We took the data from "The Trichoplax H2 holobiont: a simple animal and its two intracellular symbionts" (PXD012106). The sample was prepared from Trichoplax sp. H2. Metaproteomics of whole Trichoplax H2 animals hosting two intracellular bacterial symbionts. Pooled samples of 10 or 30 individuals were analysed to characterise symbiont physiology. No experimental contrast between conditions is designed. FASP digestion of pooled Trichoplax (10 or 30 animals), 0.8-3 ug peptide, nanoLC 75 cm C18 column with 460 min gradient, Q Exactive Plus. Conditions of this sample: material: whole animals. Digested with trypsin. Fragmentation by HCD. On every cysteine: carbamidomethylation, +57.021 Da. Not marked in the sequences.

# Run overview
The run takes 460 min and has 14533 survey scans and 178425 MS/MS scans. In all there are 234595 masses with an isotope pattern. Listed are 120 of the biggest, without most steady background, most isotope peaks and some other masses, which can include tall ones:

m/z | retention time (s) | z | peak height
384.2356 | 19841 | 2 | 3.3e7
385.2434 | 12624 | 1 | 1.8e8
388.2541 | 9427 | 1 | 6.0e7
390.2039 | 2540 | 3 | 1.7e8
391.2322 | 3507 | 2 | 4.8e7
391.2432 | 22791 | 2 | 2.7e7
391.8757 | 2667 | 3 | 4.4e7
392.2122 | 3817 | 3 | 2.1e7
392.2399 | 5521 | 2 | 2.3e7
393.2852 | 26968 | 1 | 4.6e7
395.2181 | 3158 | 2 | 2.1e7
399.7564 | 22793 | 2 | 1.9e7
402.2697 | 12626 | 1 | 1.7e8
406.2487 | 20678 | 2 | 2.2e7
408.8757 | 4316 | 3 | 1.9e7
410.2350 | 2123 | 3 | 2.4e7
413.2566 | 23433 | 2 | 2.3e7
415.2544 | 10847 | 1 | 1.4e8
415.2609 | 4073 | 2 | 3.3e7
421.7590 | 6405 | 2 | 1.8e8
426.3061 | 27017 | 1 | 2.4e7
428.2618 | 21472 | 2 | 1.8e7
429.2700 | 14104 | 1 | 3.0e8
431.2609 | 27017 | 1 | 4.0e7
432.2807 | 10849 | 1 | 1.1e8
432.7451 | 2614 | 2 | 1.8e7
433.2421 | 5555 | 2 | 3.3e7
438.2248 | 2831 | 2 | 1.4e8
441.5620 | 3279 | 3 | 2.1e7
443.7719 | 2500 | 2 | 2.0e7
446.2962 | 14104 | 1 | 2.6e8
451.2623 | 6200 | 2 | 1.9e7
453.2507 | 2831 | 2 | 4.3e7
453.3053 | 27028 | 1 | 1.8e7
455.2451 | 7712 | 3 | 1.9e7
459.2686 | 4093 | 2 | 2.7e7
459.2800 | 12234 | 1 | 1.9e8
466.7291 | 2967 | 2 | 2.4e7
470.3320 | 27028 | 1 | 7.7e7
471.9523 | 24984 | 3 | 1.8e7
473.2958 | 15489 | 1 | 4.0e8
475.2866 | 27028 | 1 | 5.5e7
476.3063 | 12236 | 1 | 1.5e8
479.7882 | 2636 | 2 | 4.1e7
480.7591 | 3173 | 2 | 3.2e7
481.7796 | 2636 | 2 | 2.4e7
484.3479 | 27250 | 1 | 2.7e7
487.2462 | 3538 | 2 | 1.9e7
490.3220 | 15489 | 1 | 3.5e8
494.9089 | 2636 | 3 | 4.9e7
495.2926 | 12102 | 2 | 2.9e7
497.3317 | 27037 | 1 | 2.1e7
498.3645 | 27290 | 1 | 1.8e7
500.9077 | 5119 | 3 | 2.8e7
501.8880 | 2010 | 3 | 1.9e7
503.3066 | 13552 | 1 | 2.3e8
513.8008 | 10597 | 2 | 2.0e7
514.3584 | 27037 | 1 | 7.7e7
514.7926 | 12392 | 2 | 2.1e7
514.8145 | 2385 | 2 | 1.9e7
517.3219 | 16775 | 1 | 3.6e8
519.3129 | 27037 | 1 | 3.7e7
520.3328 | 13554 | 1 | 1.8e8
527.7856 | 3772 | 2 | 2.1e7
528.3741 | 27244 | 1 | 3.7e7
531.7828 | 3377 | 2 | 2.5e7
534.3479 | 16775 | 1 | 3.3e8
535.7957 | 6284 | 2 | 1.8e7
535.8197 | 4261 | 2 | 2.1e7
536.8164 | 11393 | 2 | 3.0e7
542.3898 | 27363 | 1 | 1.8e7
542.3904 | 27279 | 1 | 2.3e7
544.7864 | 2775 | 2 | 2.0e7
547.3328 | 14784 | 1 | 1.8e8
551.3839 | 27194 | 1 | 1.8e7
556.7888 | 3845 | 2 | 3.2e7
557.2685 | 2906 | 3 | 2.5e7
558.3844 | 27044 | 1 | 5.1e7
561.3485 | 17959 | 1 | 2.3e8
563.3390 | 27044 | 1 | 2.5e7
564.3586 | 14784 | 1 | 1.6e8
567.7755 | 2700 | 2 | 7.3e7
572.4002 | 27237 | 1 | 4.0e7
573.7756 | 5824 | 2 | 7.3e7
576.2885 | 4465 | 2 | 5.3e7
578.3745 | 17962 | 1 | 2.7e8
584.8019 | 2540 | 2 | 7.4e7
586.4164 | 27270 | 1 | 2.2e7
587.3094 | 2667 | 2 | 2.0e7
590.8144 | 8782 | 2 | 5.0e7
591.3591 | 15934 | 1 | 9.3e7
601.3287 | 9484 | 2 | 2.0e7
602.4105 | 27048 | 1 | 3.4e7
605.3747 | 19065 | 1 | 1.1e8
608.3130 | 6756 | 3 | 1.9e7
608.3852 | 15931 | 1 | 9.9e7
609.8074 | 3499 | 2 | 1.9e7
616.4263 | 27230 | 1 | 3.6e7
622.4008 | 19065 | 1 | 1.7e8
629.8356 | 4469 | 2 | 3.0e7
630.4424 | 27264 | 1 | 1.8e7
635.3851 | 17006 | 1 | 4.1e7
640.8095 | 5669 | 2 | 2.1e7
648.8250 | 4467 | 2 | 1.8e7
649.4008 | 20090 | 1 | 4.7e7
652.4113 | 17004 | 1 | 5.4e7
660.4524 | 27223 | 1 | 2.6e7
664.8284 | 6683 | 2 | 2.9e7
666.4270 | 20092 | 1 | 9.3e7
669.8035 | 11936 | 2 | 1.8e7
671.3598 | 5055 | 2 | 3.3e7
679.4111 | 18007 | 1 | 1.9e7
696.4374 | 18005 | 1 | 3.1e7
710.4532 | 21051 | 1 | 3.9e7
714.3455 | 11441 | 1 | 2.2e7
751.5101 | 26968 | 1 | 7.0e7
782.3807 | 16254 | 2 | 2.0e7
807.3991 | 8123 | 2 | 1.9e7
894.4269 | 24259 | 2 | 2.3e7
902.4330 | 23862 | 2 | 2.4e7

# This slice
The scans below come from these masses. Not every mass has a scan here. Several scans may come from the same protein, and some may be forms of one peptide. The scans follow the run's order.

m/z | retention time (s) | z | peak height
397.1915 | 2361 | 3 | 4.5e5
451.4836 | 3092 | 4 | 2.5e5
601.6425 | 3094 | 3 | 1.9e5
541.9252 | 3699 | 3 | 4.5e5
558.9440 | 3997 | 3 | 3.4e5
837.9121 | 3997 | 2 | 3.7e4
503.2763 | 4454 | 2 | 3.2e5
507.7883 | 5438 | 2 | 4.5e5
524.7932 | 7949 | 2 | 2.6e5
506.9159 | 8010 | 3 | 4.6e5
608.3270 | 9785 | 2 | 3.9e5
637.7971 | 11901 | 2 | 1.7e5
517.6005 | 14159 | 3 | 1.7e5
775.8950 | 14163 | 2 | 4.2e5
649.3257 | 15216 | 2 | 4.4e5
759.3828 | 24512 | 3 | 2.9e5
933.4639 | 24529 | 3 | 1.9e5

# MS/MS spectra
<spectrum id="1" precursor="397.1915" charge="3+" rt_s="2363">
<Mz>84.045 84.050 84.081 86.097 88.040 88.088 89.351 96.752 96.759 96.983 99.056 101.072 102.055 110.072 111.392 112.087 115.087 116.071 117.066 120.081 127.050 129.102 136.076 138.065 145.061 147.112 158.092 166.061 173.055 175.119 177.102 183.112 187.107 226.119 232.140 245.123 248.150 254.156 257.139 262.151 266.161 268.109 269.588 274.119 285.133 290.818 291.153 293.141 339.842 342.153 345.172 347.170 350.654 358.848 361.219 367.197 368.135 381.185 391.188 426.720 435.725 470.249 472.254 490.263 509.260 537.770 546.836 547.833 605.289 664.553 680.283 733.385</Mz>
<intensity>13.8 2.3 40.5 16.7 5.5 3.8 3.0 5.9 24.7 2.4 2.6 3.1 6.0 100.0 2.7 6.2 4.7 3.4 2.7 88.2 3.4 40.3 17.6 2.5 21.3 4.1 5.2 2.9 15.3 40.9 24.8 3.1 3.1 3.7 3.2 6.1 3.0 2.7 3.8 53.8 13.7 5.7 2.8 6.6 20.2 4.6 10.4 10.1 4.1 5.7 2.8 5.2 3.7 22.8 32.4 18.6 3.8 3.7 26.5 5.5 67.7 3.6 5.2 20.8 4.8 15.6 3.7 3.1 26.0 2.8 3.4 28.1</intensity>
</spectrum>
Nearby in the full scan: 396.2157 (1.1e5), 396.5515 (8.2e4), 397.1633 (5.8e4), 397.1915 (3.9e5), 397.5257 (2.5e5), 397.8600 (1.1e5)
Hits:
1. N[Deamidated]GFHKDEVSR (99%)
Protein: Mitochondrial-processing peptidase subunit alpha (TRIADDRAFT_21554, B3RNV1, Trichoplax adhaerens)
Annotated peaks:
imm(E-H2O) 84.045
imm(K-NH3) 84.081
a1 88.040
imm(E) 102.055
imm(H) 110.072
imm(R-NH3) 112.087
imm(F) 120.081
a2 145.061
y1-NH3 158.092
b2 173.055
y1 175.119
internal VS 187.107
y2-NH3 245.123
internal FH-CO 257.139
y2 262.151
internal HK 266.161
internal FH 285.133
y7^3 290.818
b5^2 293.141
y8^3 339.842
internal GFH 342.153
b6^2 350.654
y9^3 358.848
y3 361.219
y6^2 367.197
internal HKD 381.185
p-H2O^3 391.188
y7-H2O^2 426.720
y7^2 435.725
internal GFHK 470.249
y4-H2O 472.254
y4 490.263
y8^2 509.260
y9^2 537.770
y5 605.289
y6 733.385

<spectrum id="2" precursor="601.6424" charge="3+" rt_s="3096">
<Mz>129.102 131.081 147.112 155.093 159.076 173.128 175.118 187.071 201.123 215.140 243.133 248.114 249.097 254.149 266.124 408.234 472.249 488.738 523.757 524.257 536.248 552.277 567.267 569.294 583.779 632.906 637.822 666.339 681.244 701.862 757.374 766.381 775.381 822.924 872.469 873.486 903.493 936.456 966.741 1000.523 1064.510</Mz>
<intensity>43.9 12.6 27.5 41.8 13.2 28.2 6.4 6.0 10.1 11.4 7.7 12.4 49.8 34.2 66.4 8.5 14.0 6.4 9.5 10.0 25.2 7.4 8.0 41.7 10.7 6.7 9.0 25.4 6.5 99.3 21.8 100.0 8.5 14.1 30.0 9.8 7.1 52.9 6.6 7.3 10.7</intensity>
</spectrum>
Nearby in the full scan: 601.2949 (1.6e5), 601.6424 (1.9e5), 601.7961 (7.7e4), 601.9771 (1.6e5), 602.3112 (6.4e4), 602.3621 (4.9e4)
Hits:
1. ASLEAGEEIKEENQKK (99%)
Protein: NADH dehydrogenase [ubiquinone] iron-sulfur protein 3, mitochondrial (TRIADDRAFT_52564, B3RJ43, Trichoplax adhaerens)
Annotated peaks:
y1-H2O 129.102
a2 131.081
y1 147.112
b2 159.076
internal SL-CO 173.128
internal GE 187.071
internal SL 201.123
internal LE-CO 215.140
internal LE 243.133
b3-H2O 254.149
b5 472.249
y10^2 637.822
y11^2 666.339
y12^2 701.862
y6-H2O 757.374
y13^2 766.381
y6 775.381
y14^2 822.924
y7 903.493

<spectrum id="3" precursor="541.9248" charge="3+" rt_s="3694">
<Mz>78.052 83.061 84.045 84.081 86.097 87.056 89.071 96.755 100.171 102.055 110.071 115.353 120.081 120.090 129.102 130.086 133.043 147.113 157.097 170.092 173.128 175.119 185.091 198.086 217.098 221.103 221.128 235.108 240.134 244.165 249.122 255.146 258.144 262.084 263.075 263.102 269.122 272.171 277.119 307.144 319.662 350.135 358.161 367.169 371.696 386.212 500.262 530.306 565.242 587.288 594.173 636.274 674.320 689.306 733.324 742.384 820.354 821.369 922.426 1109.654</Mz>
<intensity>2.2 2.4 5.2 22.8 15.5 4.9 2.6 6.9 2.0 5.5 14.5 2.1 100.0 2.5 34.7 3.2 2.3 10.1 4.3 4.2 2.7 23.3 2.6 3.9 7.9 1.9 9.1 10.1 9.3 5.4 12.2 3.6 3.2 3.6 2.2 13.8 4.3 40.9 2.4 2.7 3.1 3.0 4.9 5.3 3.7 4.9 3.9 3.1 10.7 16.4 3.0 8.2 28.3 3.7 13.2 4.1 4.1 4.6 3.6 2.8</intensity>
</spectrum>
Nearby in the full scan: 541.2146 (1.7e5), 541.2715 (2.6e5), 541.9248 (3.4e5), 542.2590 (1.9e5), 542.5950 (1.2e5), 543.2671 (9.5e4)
Hits:
1. EKEDTVTFSSNNPR (99%)
Protein: Large ribosomal subunit protein uL1 (TRIADDRAFT_55847, B3RW11, Trichoplax adhaerens)
Annotated peaks:
imm(E-H2O) 84.045
imm(K-NH3) 84.081
imm(N) 87.056
a1 102.055
imm(F) 120.081
y1 175.119
b3-H2O^2 185.091
internal FS-H2O 217.098
internal TF-CO 221.128
internal FS 235.108
b2-H2O 240.134
internal TF 249.122
y2-NH3 255.146
b2 258.144
y2 272.171
y3 386.212
y4 500.262
y5 587.288
y6 674.320

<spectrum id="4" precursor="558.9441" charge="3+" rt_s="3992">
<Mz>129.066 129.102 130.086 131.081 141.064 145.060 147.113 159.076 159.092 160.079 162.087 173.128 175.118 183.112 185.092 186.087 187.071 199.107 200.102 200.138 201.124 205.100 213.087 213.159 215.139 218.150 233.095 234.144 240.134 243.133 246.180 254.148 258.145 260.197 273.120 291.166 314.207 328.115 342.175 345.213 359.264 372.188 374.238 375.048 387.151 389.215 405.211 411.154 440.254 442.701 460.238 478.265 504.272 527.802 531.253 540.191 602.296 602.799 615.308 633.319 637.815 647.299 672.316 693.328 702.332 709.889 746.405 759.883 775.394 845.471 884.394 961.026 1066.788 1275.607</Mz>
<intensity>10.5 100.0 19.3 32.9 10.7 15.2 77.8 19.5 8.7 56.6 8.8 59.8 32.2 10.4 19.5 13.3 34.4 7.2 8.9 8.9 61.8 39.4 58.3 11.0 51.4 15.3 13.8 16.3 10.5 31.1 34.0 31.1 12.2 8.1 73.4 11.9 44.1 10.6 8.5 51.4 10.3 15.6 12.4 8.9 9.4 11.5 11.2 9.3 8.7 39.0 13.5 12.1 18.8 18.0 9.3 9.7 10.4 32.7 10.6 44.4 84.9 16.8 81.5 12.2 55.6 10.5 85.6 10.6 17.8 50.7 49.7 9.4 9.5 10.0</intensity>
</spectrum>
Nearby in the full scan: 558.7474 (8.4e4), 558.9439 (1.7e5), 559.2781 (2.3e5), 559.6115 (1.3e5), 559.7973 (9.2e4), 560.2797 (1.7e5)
Relative to scan 2, this peptide measures about 128.09 Da lighter. The peaks in common include that scan's b2 and y1. Moved by the same mass, divided by the ion's charge: that scan's y6 to 647.299 (y5 here), y7 to 775.394 (y6 here), y11^2 to 602.296 (y10^2 here), y12^2 to 637.815 (y11^2 here), y13^2 to 702.332 (y12^2 here).
Hits:
1. ASLEAGEEIKEENQK (99%)
Protein: NADH dehydrogenase [ubiquinone] iron-sulfur protein 3, mitochondrial (TRIADDRAFT_52564, B3RJ43, Trichoplax adhaerens)
Annotated peaks:
y1-H2O 129.102
y1-NH3 130.086
a2 131.081
b2-H2O 141.064
y1 147.113
b2 159.076
b3-H2O 254.148
y2-NH3 258.145
y3-NH3 372.188
internal EAGE 387.151
y3 389.215
y10^2 602.296
y11^2 637.815
y5 647.299
y12-H2O^2 693.328
y12^2 702.332
y6 775.394

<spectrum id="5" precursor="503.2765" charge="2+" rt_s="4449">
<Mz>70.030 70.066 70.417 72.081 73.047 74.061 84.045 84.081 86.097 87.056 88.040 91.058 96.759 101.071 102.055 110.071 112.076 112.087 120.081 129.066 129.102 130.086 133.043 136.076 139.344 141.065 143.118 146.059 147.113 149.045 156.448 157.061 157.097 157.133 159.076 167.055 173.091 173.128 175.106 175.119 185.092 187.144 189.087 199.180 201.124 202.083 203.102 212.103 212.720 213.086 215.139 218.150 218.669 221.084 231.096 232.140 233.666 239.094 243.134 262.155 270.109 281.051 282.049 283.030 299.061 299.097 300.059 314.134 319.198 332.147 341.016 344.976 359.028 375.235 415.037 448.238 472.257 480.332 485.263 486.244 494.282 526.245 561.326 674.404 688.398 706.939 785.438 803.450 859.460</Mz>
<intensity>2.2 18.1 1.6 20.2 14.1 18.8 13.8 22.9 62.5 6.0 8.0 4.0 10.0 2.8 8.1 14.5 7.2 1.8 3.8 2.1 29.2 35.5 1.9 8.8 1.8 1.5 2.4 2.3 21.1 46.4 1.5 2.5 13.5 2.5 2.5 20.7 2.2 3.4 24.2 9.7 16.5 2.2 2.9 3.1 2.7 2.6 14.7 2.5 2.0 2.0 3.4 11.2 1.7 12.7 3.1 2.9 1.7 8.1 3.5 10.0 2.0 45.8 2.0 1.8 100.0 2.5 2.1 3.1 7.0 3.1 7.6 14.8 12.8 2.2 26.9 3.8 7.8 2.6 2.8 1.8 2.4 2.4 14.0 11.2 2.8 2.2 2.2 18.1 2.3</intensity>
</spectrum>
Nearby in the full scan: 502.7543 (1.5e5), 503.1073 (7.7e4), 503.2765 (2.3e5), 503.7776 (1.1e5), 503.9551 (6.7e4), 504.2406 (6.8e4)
Hits:
1. TTEIIETAK (99%)
Protein: protein-serine/threonine phosphatase (TRIADDRAFT_3271, B3S1B5, Trichoplax adhaerens)
Annotated peaks:
a1 74.061
imm(E-H2O) 84.045
imm(K-NH3) 84.081
imm(L/I) 86.097
imm(E) 102.055
y1-H2O 129.102
y1-NH3 130.086
y1 147.113
a2 175.106
b2-H2O 185.092
y2-NH3 201.124
b2 203.102
y2 218.150
b3-H2O 314.134
y3 319.198
b3 332.147
y4 448.238
internal EIIE 485.263
y5 561.326
y6 674.404
y7-H2O 785.438
y7 803.450

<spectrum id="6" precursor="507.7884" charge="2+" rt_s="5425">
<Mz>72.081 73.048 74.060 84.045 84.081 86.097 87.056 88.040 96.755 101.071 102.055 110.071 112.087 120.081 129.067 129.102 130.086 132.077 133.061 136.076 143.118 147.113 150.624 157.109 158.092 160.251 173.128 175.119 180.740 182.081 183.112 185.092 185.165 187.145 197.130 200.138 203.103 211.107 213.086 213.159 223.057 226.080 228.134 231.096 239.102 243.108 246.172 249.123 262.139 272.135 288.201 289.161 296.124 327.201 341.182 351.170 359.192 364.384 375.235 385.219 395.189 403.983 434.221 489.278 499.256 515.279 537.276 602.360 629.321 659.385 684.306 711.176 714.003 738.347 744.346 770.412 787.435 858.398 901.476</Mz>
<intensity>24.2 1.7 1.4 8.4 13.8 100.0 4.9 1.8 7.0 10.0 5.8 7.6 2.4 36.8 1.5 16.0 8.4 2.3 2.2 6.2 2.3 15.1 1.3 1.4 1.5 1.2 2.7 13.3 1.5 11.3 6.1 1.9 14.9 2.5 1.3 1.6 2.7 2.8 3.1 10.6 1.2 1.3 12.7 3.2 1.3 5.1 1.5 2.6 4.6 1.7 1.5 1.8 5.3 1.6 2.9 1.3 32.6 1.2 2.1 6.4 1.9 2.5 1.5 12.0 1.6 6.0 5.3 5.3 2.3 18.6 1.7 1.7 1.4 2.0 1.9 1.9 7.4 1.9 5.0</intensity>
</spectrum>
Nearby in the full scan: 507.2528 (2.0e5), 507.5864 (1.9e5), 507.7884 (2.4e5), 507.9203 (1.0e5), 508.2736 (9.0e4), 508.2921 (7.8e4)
Hits:
1. INQGLNLSR (99%)
Protein: protein-serine/threonine phosphatase (TRIADDRAFT_3271, B3S1B5, Trichoplax adhaerens)
Annotated peaks:
imm(Q-NH3) 84.045
imm(L/I) 86.097
imm(N) 87.056
imm(Q) 101.071
imm(R-NH3) 112.087
y1-H2O 157.109
y1-NH3 158.092
y1 175.119
a2 200.138
b2-NH3 211.107
b2 228.134
y3 375.235
y7-H2O^2 385.219
y4 489.278
y5 602.360
y6 659.385
y7-NH3 770.412
y7 787.435
y8 901.476

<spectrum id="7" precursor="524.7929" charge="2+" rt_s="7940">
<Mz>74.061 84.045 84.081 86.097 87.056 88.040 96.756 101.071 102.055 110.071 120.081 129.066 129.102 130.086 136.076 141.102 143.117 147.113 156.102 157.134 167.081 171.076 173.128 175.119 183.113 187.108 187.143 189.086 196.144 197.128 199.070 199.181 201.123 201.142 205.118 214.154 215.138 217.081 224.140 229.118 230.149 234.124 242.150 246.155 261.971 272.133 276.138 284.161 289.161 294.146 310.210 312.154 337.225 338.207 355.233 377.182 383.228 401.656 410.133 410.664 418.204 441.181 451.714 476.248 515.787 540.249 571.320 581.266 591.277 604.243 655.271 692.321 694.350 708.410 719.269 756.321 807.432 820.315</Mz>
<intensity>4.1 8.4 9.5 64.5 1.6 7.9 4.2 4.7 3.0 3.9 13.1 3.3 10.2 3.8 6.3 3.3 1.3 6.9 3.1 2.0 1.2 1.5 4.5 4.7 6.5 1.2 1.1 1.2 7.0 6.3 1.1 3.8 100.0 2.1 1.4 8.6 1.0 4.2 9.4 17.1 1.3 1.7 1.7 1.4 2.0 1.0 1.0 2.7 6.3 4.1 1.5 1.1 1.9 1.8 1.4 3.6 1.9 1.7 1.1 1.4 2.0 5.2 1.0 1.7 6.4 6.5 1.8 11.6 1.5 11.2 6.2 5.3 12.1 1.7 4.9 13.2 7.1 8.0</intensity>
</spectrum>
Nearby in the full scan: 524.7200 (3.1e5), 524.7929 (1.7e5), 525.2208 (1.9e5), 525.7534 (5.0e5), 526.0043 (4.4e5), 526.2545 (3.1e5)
Hits:
1. QLILYENR (99%)
Protein: NB-ARC domain-containing protein (TRIADDRAFT_62073, B3SCR8, Trichoplax adhaerens)
Annotated peaks:
imm(E-H2O) 84.045
imm(L/I) 86.097
imm(N) 87.056
a1 101.071
imm(E) 102.055
imm(Y) 136.076
y1 175.119
a2 214.154
b2-H2O 224.140
b2 242.150
y2-NH3 272.133
y2 289.161
b3-H2O 337.225
b3-NH3 338.207
b3 355.233
y3 418.204
p-H2O^2 515.787
y4 581.266
y5 694.350
y6 807.432
Further peaks fit a co-eluting peptide: DLTDYM[Oxidation]M[Oxidation]K/2 at m/z 524.72, with y1 147.113, b2 229.118, y2 294.146, y3 441.181, y4 604.243, y5 719.269, y6 820.315

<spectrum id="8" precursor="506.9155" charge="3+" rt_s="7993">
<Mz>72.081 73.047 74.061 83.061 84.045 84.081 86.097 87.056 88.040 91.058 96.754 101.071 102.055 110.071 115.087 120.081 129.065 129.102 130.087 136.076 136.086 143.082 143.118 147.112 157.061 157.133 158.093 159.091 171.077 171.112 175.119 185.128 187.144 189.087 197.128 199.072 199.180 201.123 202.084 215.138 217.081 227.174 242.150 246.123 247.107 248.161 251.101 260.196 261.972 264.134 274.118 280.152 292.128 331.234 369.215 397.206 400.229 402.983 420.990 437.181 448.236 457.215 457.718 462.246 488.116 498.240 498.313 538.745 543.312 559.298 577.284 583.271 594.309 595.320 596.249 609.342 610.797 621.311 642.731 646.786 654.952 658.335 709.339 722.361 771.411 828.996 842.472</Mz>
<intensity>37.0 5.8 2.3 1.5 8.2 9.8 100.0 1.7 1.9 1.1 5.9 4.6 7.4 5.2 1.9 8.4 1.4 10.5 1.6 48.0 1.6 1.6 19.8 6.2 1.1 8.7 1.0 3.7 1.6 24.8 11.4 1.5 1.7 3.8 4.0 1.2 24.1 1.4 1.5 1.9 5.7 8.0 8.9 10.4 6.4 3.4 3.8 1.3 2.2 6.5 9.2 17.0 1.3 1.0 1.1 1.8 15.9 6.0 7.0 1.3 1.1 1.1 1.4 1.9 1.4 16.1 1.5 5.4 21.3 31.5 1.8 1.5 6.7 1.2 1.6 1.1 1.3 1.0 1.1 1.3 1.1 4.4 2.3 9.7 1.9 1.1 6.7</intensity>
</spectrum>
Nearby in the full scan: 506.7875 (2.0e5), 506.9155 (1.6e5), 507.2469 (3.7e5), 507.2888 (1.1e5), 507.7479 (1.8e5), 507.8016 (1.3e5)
Hits:
1. ILTDYGFDGHPQR (99%)
Protein: NADH dehydrogenase [ubiquinone] iron-sulfur protein 3, mitochondrial (TRIADDRAFT_52564, B3RJ43, Trichoplax adhaerens)
Annotated peaks:
imm(T) 74.061
imm(Q-NH3) 84.045
imm(L/I) 86.097
imm(D) 88.040
imm(Q) 101.071
imm(H) 110.071
imm(F) 120.081
imm(Y) 136.076
y1-NH3 158.093
y1 175.119
a2 199.180
b2 227.174
y3 400.229
y8^2 457.215
y9^2 538.745
y5-NH3 577.284
y5 594.309
y11^2 646.786
y6 709.339
Further peaks fit a co-eluting peptide: VAAIDPDAIK/2 at m/z 506.79, with y1 147.112, b2 171.112, b3 242.150, y2 260.196, y3 331.234, y5 543.312, y6 658.335

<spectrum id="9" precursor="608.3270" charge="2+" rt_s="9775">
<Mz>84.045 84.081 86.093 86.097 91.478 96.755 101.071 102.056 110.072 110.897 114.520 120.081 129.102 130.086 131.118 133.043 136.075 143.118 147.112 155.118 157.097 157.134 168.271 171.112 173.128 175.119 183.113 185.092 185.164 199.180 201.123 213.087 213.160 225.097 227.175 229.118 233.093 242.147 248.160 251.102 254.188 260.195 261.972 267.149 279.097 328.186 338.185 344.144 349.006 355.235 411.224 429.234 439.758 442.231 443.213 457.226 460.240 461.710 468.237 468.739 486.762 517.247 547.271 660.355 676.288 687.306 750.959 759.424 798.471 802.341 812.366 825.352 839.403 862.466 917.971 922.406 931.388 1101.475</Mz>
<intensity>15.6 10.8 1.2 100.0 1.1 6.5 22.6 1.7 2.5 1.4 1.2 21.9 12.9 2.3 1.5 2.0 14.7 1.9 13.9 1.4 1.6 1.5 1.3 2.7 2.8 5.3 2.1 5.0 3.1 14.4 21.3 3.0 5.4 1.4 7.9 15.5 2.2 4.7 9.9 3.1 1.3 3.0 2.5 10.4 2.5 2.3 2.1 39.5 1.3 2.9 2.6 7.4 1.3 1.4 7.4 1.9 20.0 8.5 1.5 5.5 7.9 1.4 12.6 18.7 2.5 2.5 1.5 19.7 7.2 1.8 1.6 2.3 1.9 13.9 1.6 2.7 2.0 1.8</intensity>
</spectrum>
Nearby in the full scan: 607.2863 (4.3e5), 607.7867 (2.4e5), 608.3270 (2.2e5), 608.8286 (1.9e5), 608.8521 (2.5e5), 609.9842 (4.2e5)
Hits:
1. IDDIVISPDTK (99%)
Protein: protein-serine/threonine phosphatase (TRIADDRAFT_3271, B3S1B5, Trichoplax adhaerens)
Annotated peaks:
imm(K-NH3) 84.081
imm(L/I) 86.097
y1-H2O 129.102
y1-NH3 130.086
y1 147.112
internal SP-CO 157.097
internal SP 185.092
internal IV-CO 185.164
a2 201.123
internal PD 213.087
internal IV 213.160
b2 229.118
y2 248.160
internal DIV 328.186
b3 344.144
a4 429.234
y4-H2O 442.231
y4-NH3 443.213
b4 457.226
y4 460.240
y5 547.271
y6 660.355
y7 759.424

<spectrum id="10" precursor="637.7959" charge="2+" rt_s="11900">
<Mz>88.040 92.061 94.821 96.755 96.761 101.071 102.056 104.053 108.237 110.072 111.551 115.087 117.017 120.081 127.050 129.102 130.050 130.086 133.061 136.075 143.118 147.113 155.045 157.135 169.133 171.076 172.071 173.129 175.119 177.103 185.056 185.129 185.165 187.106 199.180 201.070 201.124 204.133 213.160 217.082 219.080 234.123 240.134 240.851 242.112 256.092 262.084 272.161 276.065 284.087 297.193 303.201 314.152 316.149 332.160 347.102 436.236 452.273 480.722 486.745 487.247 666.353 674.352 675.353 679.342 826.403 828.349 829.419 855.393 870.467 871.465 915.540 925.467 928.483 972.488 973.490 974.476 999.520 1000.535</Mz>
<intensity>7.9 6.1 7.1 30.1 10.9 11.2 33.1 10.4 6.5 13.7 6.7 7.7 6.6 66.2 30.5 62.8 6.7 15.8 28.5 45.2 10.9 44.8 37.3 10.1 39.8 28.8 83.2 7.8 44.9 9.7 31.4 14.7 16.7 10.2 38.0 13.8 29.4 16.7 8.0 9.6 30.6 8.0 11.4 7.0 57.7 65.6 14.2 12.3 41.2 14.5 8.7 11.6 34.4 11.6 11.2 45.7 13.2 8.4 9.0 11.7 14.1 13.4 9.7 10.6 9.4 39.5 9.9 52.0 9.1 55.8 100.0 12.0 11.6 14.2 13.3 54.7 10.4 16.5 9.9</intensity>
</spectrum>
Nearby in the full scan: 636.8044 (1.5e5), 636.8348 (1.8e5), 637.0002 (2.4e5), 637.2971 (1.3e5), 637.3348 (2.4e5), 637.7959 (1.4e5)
Hits:
1. DCAVYSISGFR (99%)
Protein: Mitochondrial-processing peptidase subunit alpha (TRIADDRAFT_21554, B3RNV1, Trichoplax adhaerens)
Annotated peaks:
a1 88.040
imm(F) 120.081
imm(Y) 136.075
y1 175.119
b2 276.065
b3 347.102
y6 666.353
y7 829.419
y8 928.483
y9 999.520

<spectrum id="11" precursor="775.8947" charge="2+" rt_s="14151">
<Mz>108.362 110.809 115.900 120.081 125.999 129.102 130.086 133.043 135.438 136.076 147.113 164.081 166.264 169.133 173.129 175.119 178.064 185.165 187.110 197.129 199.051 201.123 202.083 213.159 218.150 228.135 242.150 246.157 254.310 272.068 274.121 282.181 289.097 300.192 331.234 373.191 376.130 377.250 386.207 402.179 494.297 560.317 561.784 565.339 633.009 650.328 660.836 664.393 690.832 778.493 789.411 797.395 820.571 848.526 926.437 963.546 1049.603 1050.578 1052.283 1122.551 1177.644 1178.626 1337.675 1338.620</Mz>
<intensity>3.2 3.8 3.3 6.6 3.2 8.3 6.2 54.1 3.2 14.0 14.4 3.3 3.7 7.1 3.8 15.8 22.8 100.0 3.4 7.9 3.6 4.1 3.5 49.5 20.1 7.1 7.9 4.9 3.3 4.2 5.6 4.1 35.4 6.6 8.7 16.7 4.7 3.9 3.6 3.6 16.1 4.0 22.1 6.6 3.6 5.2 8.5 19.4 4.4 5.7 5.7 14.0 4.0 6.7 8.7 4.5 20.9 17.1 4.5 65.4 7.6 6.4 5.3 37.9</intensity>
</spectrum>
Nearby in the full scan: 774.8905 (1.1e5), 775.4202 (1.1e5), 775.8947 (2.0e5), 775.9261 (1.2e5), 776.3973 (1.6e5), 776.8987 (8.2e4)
Hits:
1. IVSEPVEFAQEFR (99%)
Protein: NADH dehydrogenase [ubiquinone] iron-sulfur protein 3, mitochondrial (TRIADDRAFT_52564, B3RJ43, Trichoplax adhaerens)
Annotated peaks:
imm(F) 120.081
internal PV-CO 169.133
y1 175.119
a2 185.165
internal PV 197.129
b2 213.159
b3-H2O 282.181
b3 300.192
y9^2 561.784
y5 650.328
y6 797.395
y7 926.437
y9 1122.551
y11 1338.620
Further peaks fit a co-eluting peptide: VLCQSNAIVAYLAK/2 at m/z 775.42, with y1 147.113, y2 218.150, y3 331.234, b3 373.191, y4 494.297, y8 848.526, y10 1049.603

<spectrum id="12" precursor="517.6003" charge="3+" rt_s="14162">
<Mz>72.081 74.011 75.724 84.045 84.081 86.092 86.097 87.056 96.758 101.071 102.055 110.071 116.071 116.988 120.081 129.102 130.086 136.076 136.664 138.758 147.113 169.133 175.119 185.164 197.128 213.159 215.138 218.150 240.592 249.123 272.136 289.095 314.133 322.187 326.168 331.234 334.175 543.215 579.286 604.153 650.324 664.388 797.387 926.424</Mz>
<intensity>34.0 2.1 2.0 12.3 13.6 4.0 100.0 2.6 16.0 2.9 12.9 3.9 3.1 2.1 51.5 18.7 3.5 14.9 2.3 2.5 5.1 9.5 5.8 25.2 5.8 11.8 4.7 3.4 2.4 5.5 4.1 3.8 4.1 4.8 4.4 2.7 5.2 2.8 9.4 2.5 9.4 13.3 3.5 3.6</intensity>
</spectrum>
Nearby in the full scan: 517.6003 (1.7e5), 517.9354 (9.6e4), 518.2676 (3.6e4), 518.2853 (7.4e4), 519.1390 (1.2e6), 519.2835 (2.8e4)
Same neutral mass as scan 11, in a different charge state and at about the same time. Shared peaks include that scan's b2, y1, y5, y6 and y7.
Hits:
1. IVSEPVEFAQEFR (99%)
Protein: NADH dehydrogenase [ubiquinone] iron-sulfur protein 3, mitochondrial (TRIADDRAFT_52564, B3RJ43, Trichoplax adhaerens)
Annotated peaks:
imm(V) 72.081
imm(E-H2O) 84.045
imm(L/I) 86.097
imm(Q) 101.071
imm(E) 102.055
imm(F) 120.081
internal PV-CO 169.133
y1 175.119
a2 185.164
internal PV 197.128
b2 213.159
internal SEP 314.133
y2 322.187
internal EPV 326.168
y4 579.286
y5 650.324
y6 797.387
y7 926.424

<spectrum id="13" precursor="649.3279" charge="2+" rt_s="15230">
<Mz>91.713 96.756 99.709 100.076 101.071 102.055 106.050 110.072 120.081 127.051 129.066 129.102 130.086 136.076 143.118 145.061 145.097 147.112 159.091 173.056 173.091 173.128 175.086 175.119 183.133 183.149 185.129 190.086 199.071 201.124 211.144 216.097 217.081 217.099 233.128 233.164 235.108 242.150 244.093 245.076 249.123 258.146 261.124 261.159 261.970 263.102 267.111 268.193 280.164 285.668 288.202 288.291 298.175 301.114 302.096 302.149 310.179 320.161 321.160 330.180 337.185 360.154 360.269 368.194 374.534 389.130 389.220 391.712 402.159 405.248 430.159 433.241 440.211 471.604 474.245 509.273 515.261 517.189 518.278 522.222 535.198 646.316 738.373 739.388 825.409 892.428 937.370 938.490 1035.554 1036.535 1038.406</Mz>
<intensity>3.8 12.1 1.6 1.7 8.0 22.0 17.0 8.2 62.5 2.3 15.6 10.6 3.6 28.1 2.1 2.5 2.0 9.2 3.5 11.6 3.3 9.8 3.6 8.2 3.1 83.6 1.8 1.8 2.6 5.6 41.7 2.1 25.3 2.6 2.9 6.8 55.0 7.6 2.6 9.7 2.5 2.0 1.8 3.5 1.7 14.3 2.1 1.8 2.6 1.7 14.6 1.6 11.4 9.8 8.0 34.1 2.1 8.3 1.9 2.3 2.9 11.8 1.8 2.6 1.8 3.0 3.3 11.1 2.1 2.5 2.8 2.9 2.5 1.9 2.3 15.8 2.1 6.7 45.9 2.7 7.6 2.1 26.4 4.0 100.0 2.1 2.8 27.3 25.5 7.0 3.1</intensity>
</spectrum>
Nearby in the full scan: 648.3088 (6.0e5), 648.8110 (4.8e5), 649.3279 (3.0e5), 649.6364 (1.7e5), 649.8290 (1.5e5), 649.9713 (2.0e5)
Hits:
1. DFPLSGYTELR (95%)
Protein: NADH dehydrogenase [ubiquinone] iron-sulfur protein 3, mitochondrial (TRIADDRAFT_52564, B3RJ43, Trichoplax adhaerens)
Annotated peaks:
imm(E) 102.055
imm(F) 120.081
internal SG-H2O 127.051
imm(Y) 136.076
internal SG 145.061
internal LS-CO 173.128
y1 175.119
internal PL-CO 183.149
internal LS 201.124
internal PL 211.144
a2 235.108
internal LSG 258.146
b2 263.102
internal PLS-H2O 280.164
y2 288.202
internal PLS 298.175
b3 360.154
y9-H2O^2 509.273
y9^2 518.278
y6 738.373
y7 825.409
y8 938.490
y9 1035.554

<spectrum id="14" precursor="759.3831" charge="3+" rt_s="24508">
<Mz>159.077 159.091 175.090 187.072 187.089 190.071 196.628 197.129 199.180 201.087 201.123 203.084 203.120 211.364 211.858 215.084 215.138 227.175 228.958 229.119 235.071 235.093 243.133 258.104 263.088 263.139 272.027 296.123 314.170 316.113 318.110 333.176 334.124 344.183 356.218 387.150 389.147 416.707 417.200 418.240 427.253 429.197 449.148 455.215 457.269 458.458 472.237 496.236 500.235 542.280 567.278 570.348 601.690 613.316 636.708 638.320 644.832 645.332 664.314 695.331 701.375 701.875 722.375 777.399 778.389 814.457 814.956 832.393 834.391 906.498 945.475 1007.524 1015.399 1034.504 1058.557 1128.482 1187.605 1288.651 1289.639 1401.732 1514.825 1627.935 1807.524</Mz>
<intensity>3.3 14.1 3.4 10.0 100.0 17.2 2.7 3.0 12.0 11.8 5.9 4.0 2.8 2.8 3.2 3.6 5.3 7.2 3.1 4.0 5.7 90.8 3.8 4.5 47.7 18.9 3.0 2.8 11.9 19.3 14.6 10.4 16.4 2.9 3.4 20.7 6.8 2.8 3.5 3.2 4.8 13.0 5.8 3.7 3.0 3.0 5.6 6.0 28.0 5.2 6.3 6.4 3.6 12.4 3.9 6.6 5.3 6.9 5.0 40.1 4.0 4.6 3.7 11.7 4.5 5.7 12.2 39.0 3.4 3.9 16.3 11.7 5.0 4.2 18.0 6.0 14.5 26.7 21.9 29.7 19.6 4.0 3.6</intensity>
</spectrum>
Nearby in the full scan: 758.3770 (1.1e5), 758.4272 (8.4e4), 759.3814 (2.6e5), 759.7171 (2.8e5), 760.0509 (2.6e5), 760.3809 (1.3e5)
Hits:
1. MMADAEIILTELIHGAAYGEK (99%)
Protein: Mitochondrial-processing peptidase subunit alpha (TRIADDRAFT_21554, B3RNV1, Trichoplax adhaerens)
Annotated peaks:
internal AD-CO 159.077
internal MA-CO 175.090
internal AD 187.072
internal LT-H2O 197.129
internal II-CO 199.180
internal AE 201.087
internal MA 203.084
internal LT 215.138
internal II 227.175
a2 235.093
internal EI 243.133
b2 263.088
internal AEI 314.170
b3-H2O 316.113
internal MAD 318.110
y3 333.176
b3 334.124
internal LTE 344.183
internal EII 356.218
internal ADAE 387.150
internal MADA 389.147
y8^2 416.707
internal AEII 427.253
internal DAEI 429.197
b4 449.148
internal ILTE 457.269
y4 496.236
y5 567.278
y6 638.320
y12^2 644.832
y12^2 iso1 645.332
y7 695.331
y13^2 701.375
y13^2 iso1 701.875
y15^2 814.457
y8 832.393
y9 945.475
y19^2 1007.524
y10 1058.557
y11 1187.605
y12 1288.651
y13 1401.732
y14 1514.825
y15 1627.935

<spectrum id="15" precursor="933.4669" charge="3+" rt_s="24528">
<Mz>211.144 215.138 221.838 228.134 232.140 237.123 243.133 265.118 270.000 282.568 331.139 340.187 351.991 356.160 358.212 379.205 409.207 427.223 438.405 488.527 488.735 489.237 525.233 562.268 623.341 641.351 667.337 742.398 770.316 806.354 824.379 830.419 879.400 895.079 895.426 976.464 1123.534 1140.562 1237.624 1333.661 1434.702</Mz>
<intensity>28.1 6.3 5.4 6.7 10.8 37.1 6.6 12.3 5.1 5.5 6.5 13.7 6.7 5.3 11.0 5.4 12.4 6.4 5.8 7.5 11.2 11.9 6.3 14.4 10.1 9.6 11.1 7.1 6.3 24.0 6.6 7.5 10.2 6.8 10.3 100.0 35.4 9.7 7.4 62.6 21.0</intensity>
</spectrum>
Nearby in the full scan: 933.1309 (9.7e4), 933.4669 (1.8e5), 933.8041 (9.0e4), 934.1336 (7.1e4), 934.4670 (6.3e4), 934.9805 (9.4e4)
Hits:
1. TYTDELTPIESITPIFPGANWFER isolated at M+1 (90%)
Protein: NADH dehydrogenase [ubiquinone] iron-sulfur protein 3, mitochondrial (TRIADDRAFT_52564, B3RJ43, Trichoplax adhaerens)
Annotated peaks:
internal PI 211.144
internal LT 215.138
a2 237.123
internal EL 243.133
b2 265.118
internal PIE 340.187
internal PIF 358.212
y8^2 488.735
y8^2 iso1 489.237
y9^2 562.268
internal PIESIT 641.351
y11^2 667.337
b7-H2O 806.354
b7 824.379
y7 879.400
y8 976.464
y9 1123.534
y11 1333.661
y12 1434.702

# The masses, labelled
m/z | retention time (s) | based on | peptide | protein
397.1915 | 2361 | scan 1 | N[Deamidated]GFHKDEVSR | Mitochondrial-processing peptidase subunit alpha (B3RNV1)
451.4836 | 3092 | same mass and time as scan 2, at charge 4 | ASLEAGEEIKEENQKK | NADH dehydrogenase [ubiquinone] iron-sulfur protein 3, mitochondrial (B3RJ43)
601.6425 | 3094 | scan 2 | ASLEAGEEIKEENQKK | NADH dehydrogenase [ubiquinone] iron-sulfur protein 3, mitochondrial (B3RJ43)
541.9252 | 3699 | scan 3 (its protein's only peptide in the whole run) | EKEDTVTFSSNNPR | Large ribosomal subunit protein uL1 (B3RW11) (rests on one peptide)
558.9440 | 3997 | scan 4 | ASLEAGEEIKEENQK | NADH dehydrogenase [ubiquinone] iron-sulfur protein 3, mitochondrial (B3RJ43)
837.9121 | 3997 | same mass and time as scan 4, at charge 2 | ASLEAGEEIKEENQK | NADH dehydrogenase [ubiquinone] iron-sulfur protein 3, mitochondrial (B3RJ43)
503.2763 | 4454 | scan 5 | TTEIIETAK | protein-serine/threonine phosphatase (B3S1B5)
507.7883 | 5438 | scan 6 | INQGLNLSR | protein-serine/threonine phosphatase (B3S1B5)
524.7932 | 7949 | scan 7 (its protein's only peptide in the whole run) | QLILYENR | NB-ARC domain-containing protein (B3SCR8) (rests on one peptide)
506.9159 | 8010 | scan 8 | ILTDYGFDGHPQR | NADH dehydrogenase [ubiquinone] iron-sulfur protein 3, mitochondrial (B3RJ43)
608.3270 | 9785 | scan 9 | IDDIVISPDTK | protein-serine/threonine phosphatase (B3S1B5)
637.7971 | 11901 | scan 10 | DCAVYSISGFR | Mitochondrial-processing peptidase subunit alpha (B3RNV1)
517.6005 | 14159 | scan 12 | IVSEPVEFAQEFR | NADH dehydrogenase [ubiquinone] iron-sulfur protein 3, mitochondrial (B3RJ43)
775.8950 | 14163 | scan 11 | IVSEPVEFAQEFR | NADH dehydrogenase [ubiquinone] iron-sulfur protein 3, mitochondrial (B3RJ43)
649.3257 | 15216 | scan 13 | DFPLSGYTELR | NADH dehydrogenase [ubiquinone] iron-sulfur protein 3, mitochondrial (B3RJ43)
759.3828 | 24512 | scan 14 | MMADAEIILTELIHGAAYGEK | Mitochondrial-processing peptidase subunit alpha (B3RNV1)
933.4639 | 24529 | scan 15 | TYTDELTPIESITPIFPGANWFER isolated at M+1 | NADH dehydrogenase [ubiquinone] iron-sulfur protein 3, mitochondrial (B3RJ43)

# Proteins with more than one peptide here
- Scans 1, 10 and 14: 3 peptides of Mitochondrial-processing peptidase subunit alpha (TRIADDRAFT_21554, B3RNV1, Trichoplax adhaerens). These scans cover residues 138-148, 188-208 and 407-416 of its 516 residues.
- Scans 2, 4, 8, 11, 12, 13 and 15: 6 peptides of NADH dehydrogenase [ubiquinone] iron-sulfur protein 3, mitochondrial (TRIADDRAFT_52564, B3RJ43, Trichoplax adhaerens). These scans cover residues 148-171, 190-202, 204-214, 222-234 and 254-269 of its 269 residues.
- Scans 5, 6 and 9: 3 peptides of protein-serine/threonine phosphatase (TRIADDRAFT_3271, B3S1B5, Trichoplax adhaerens). These scans cover residues 13-21, 98-108 and 207-215 of its 314 residues.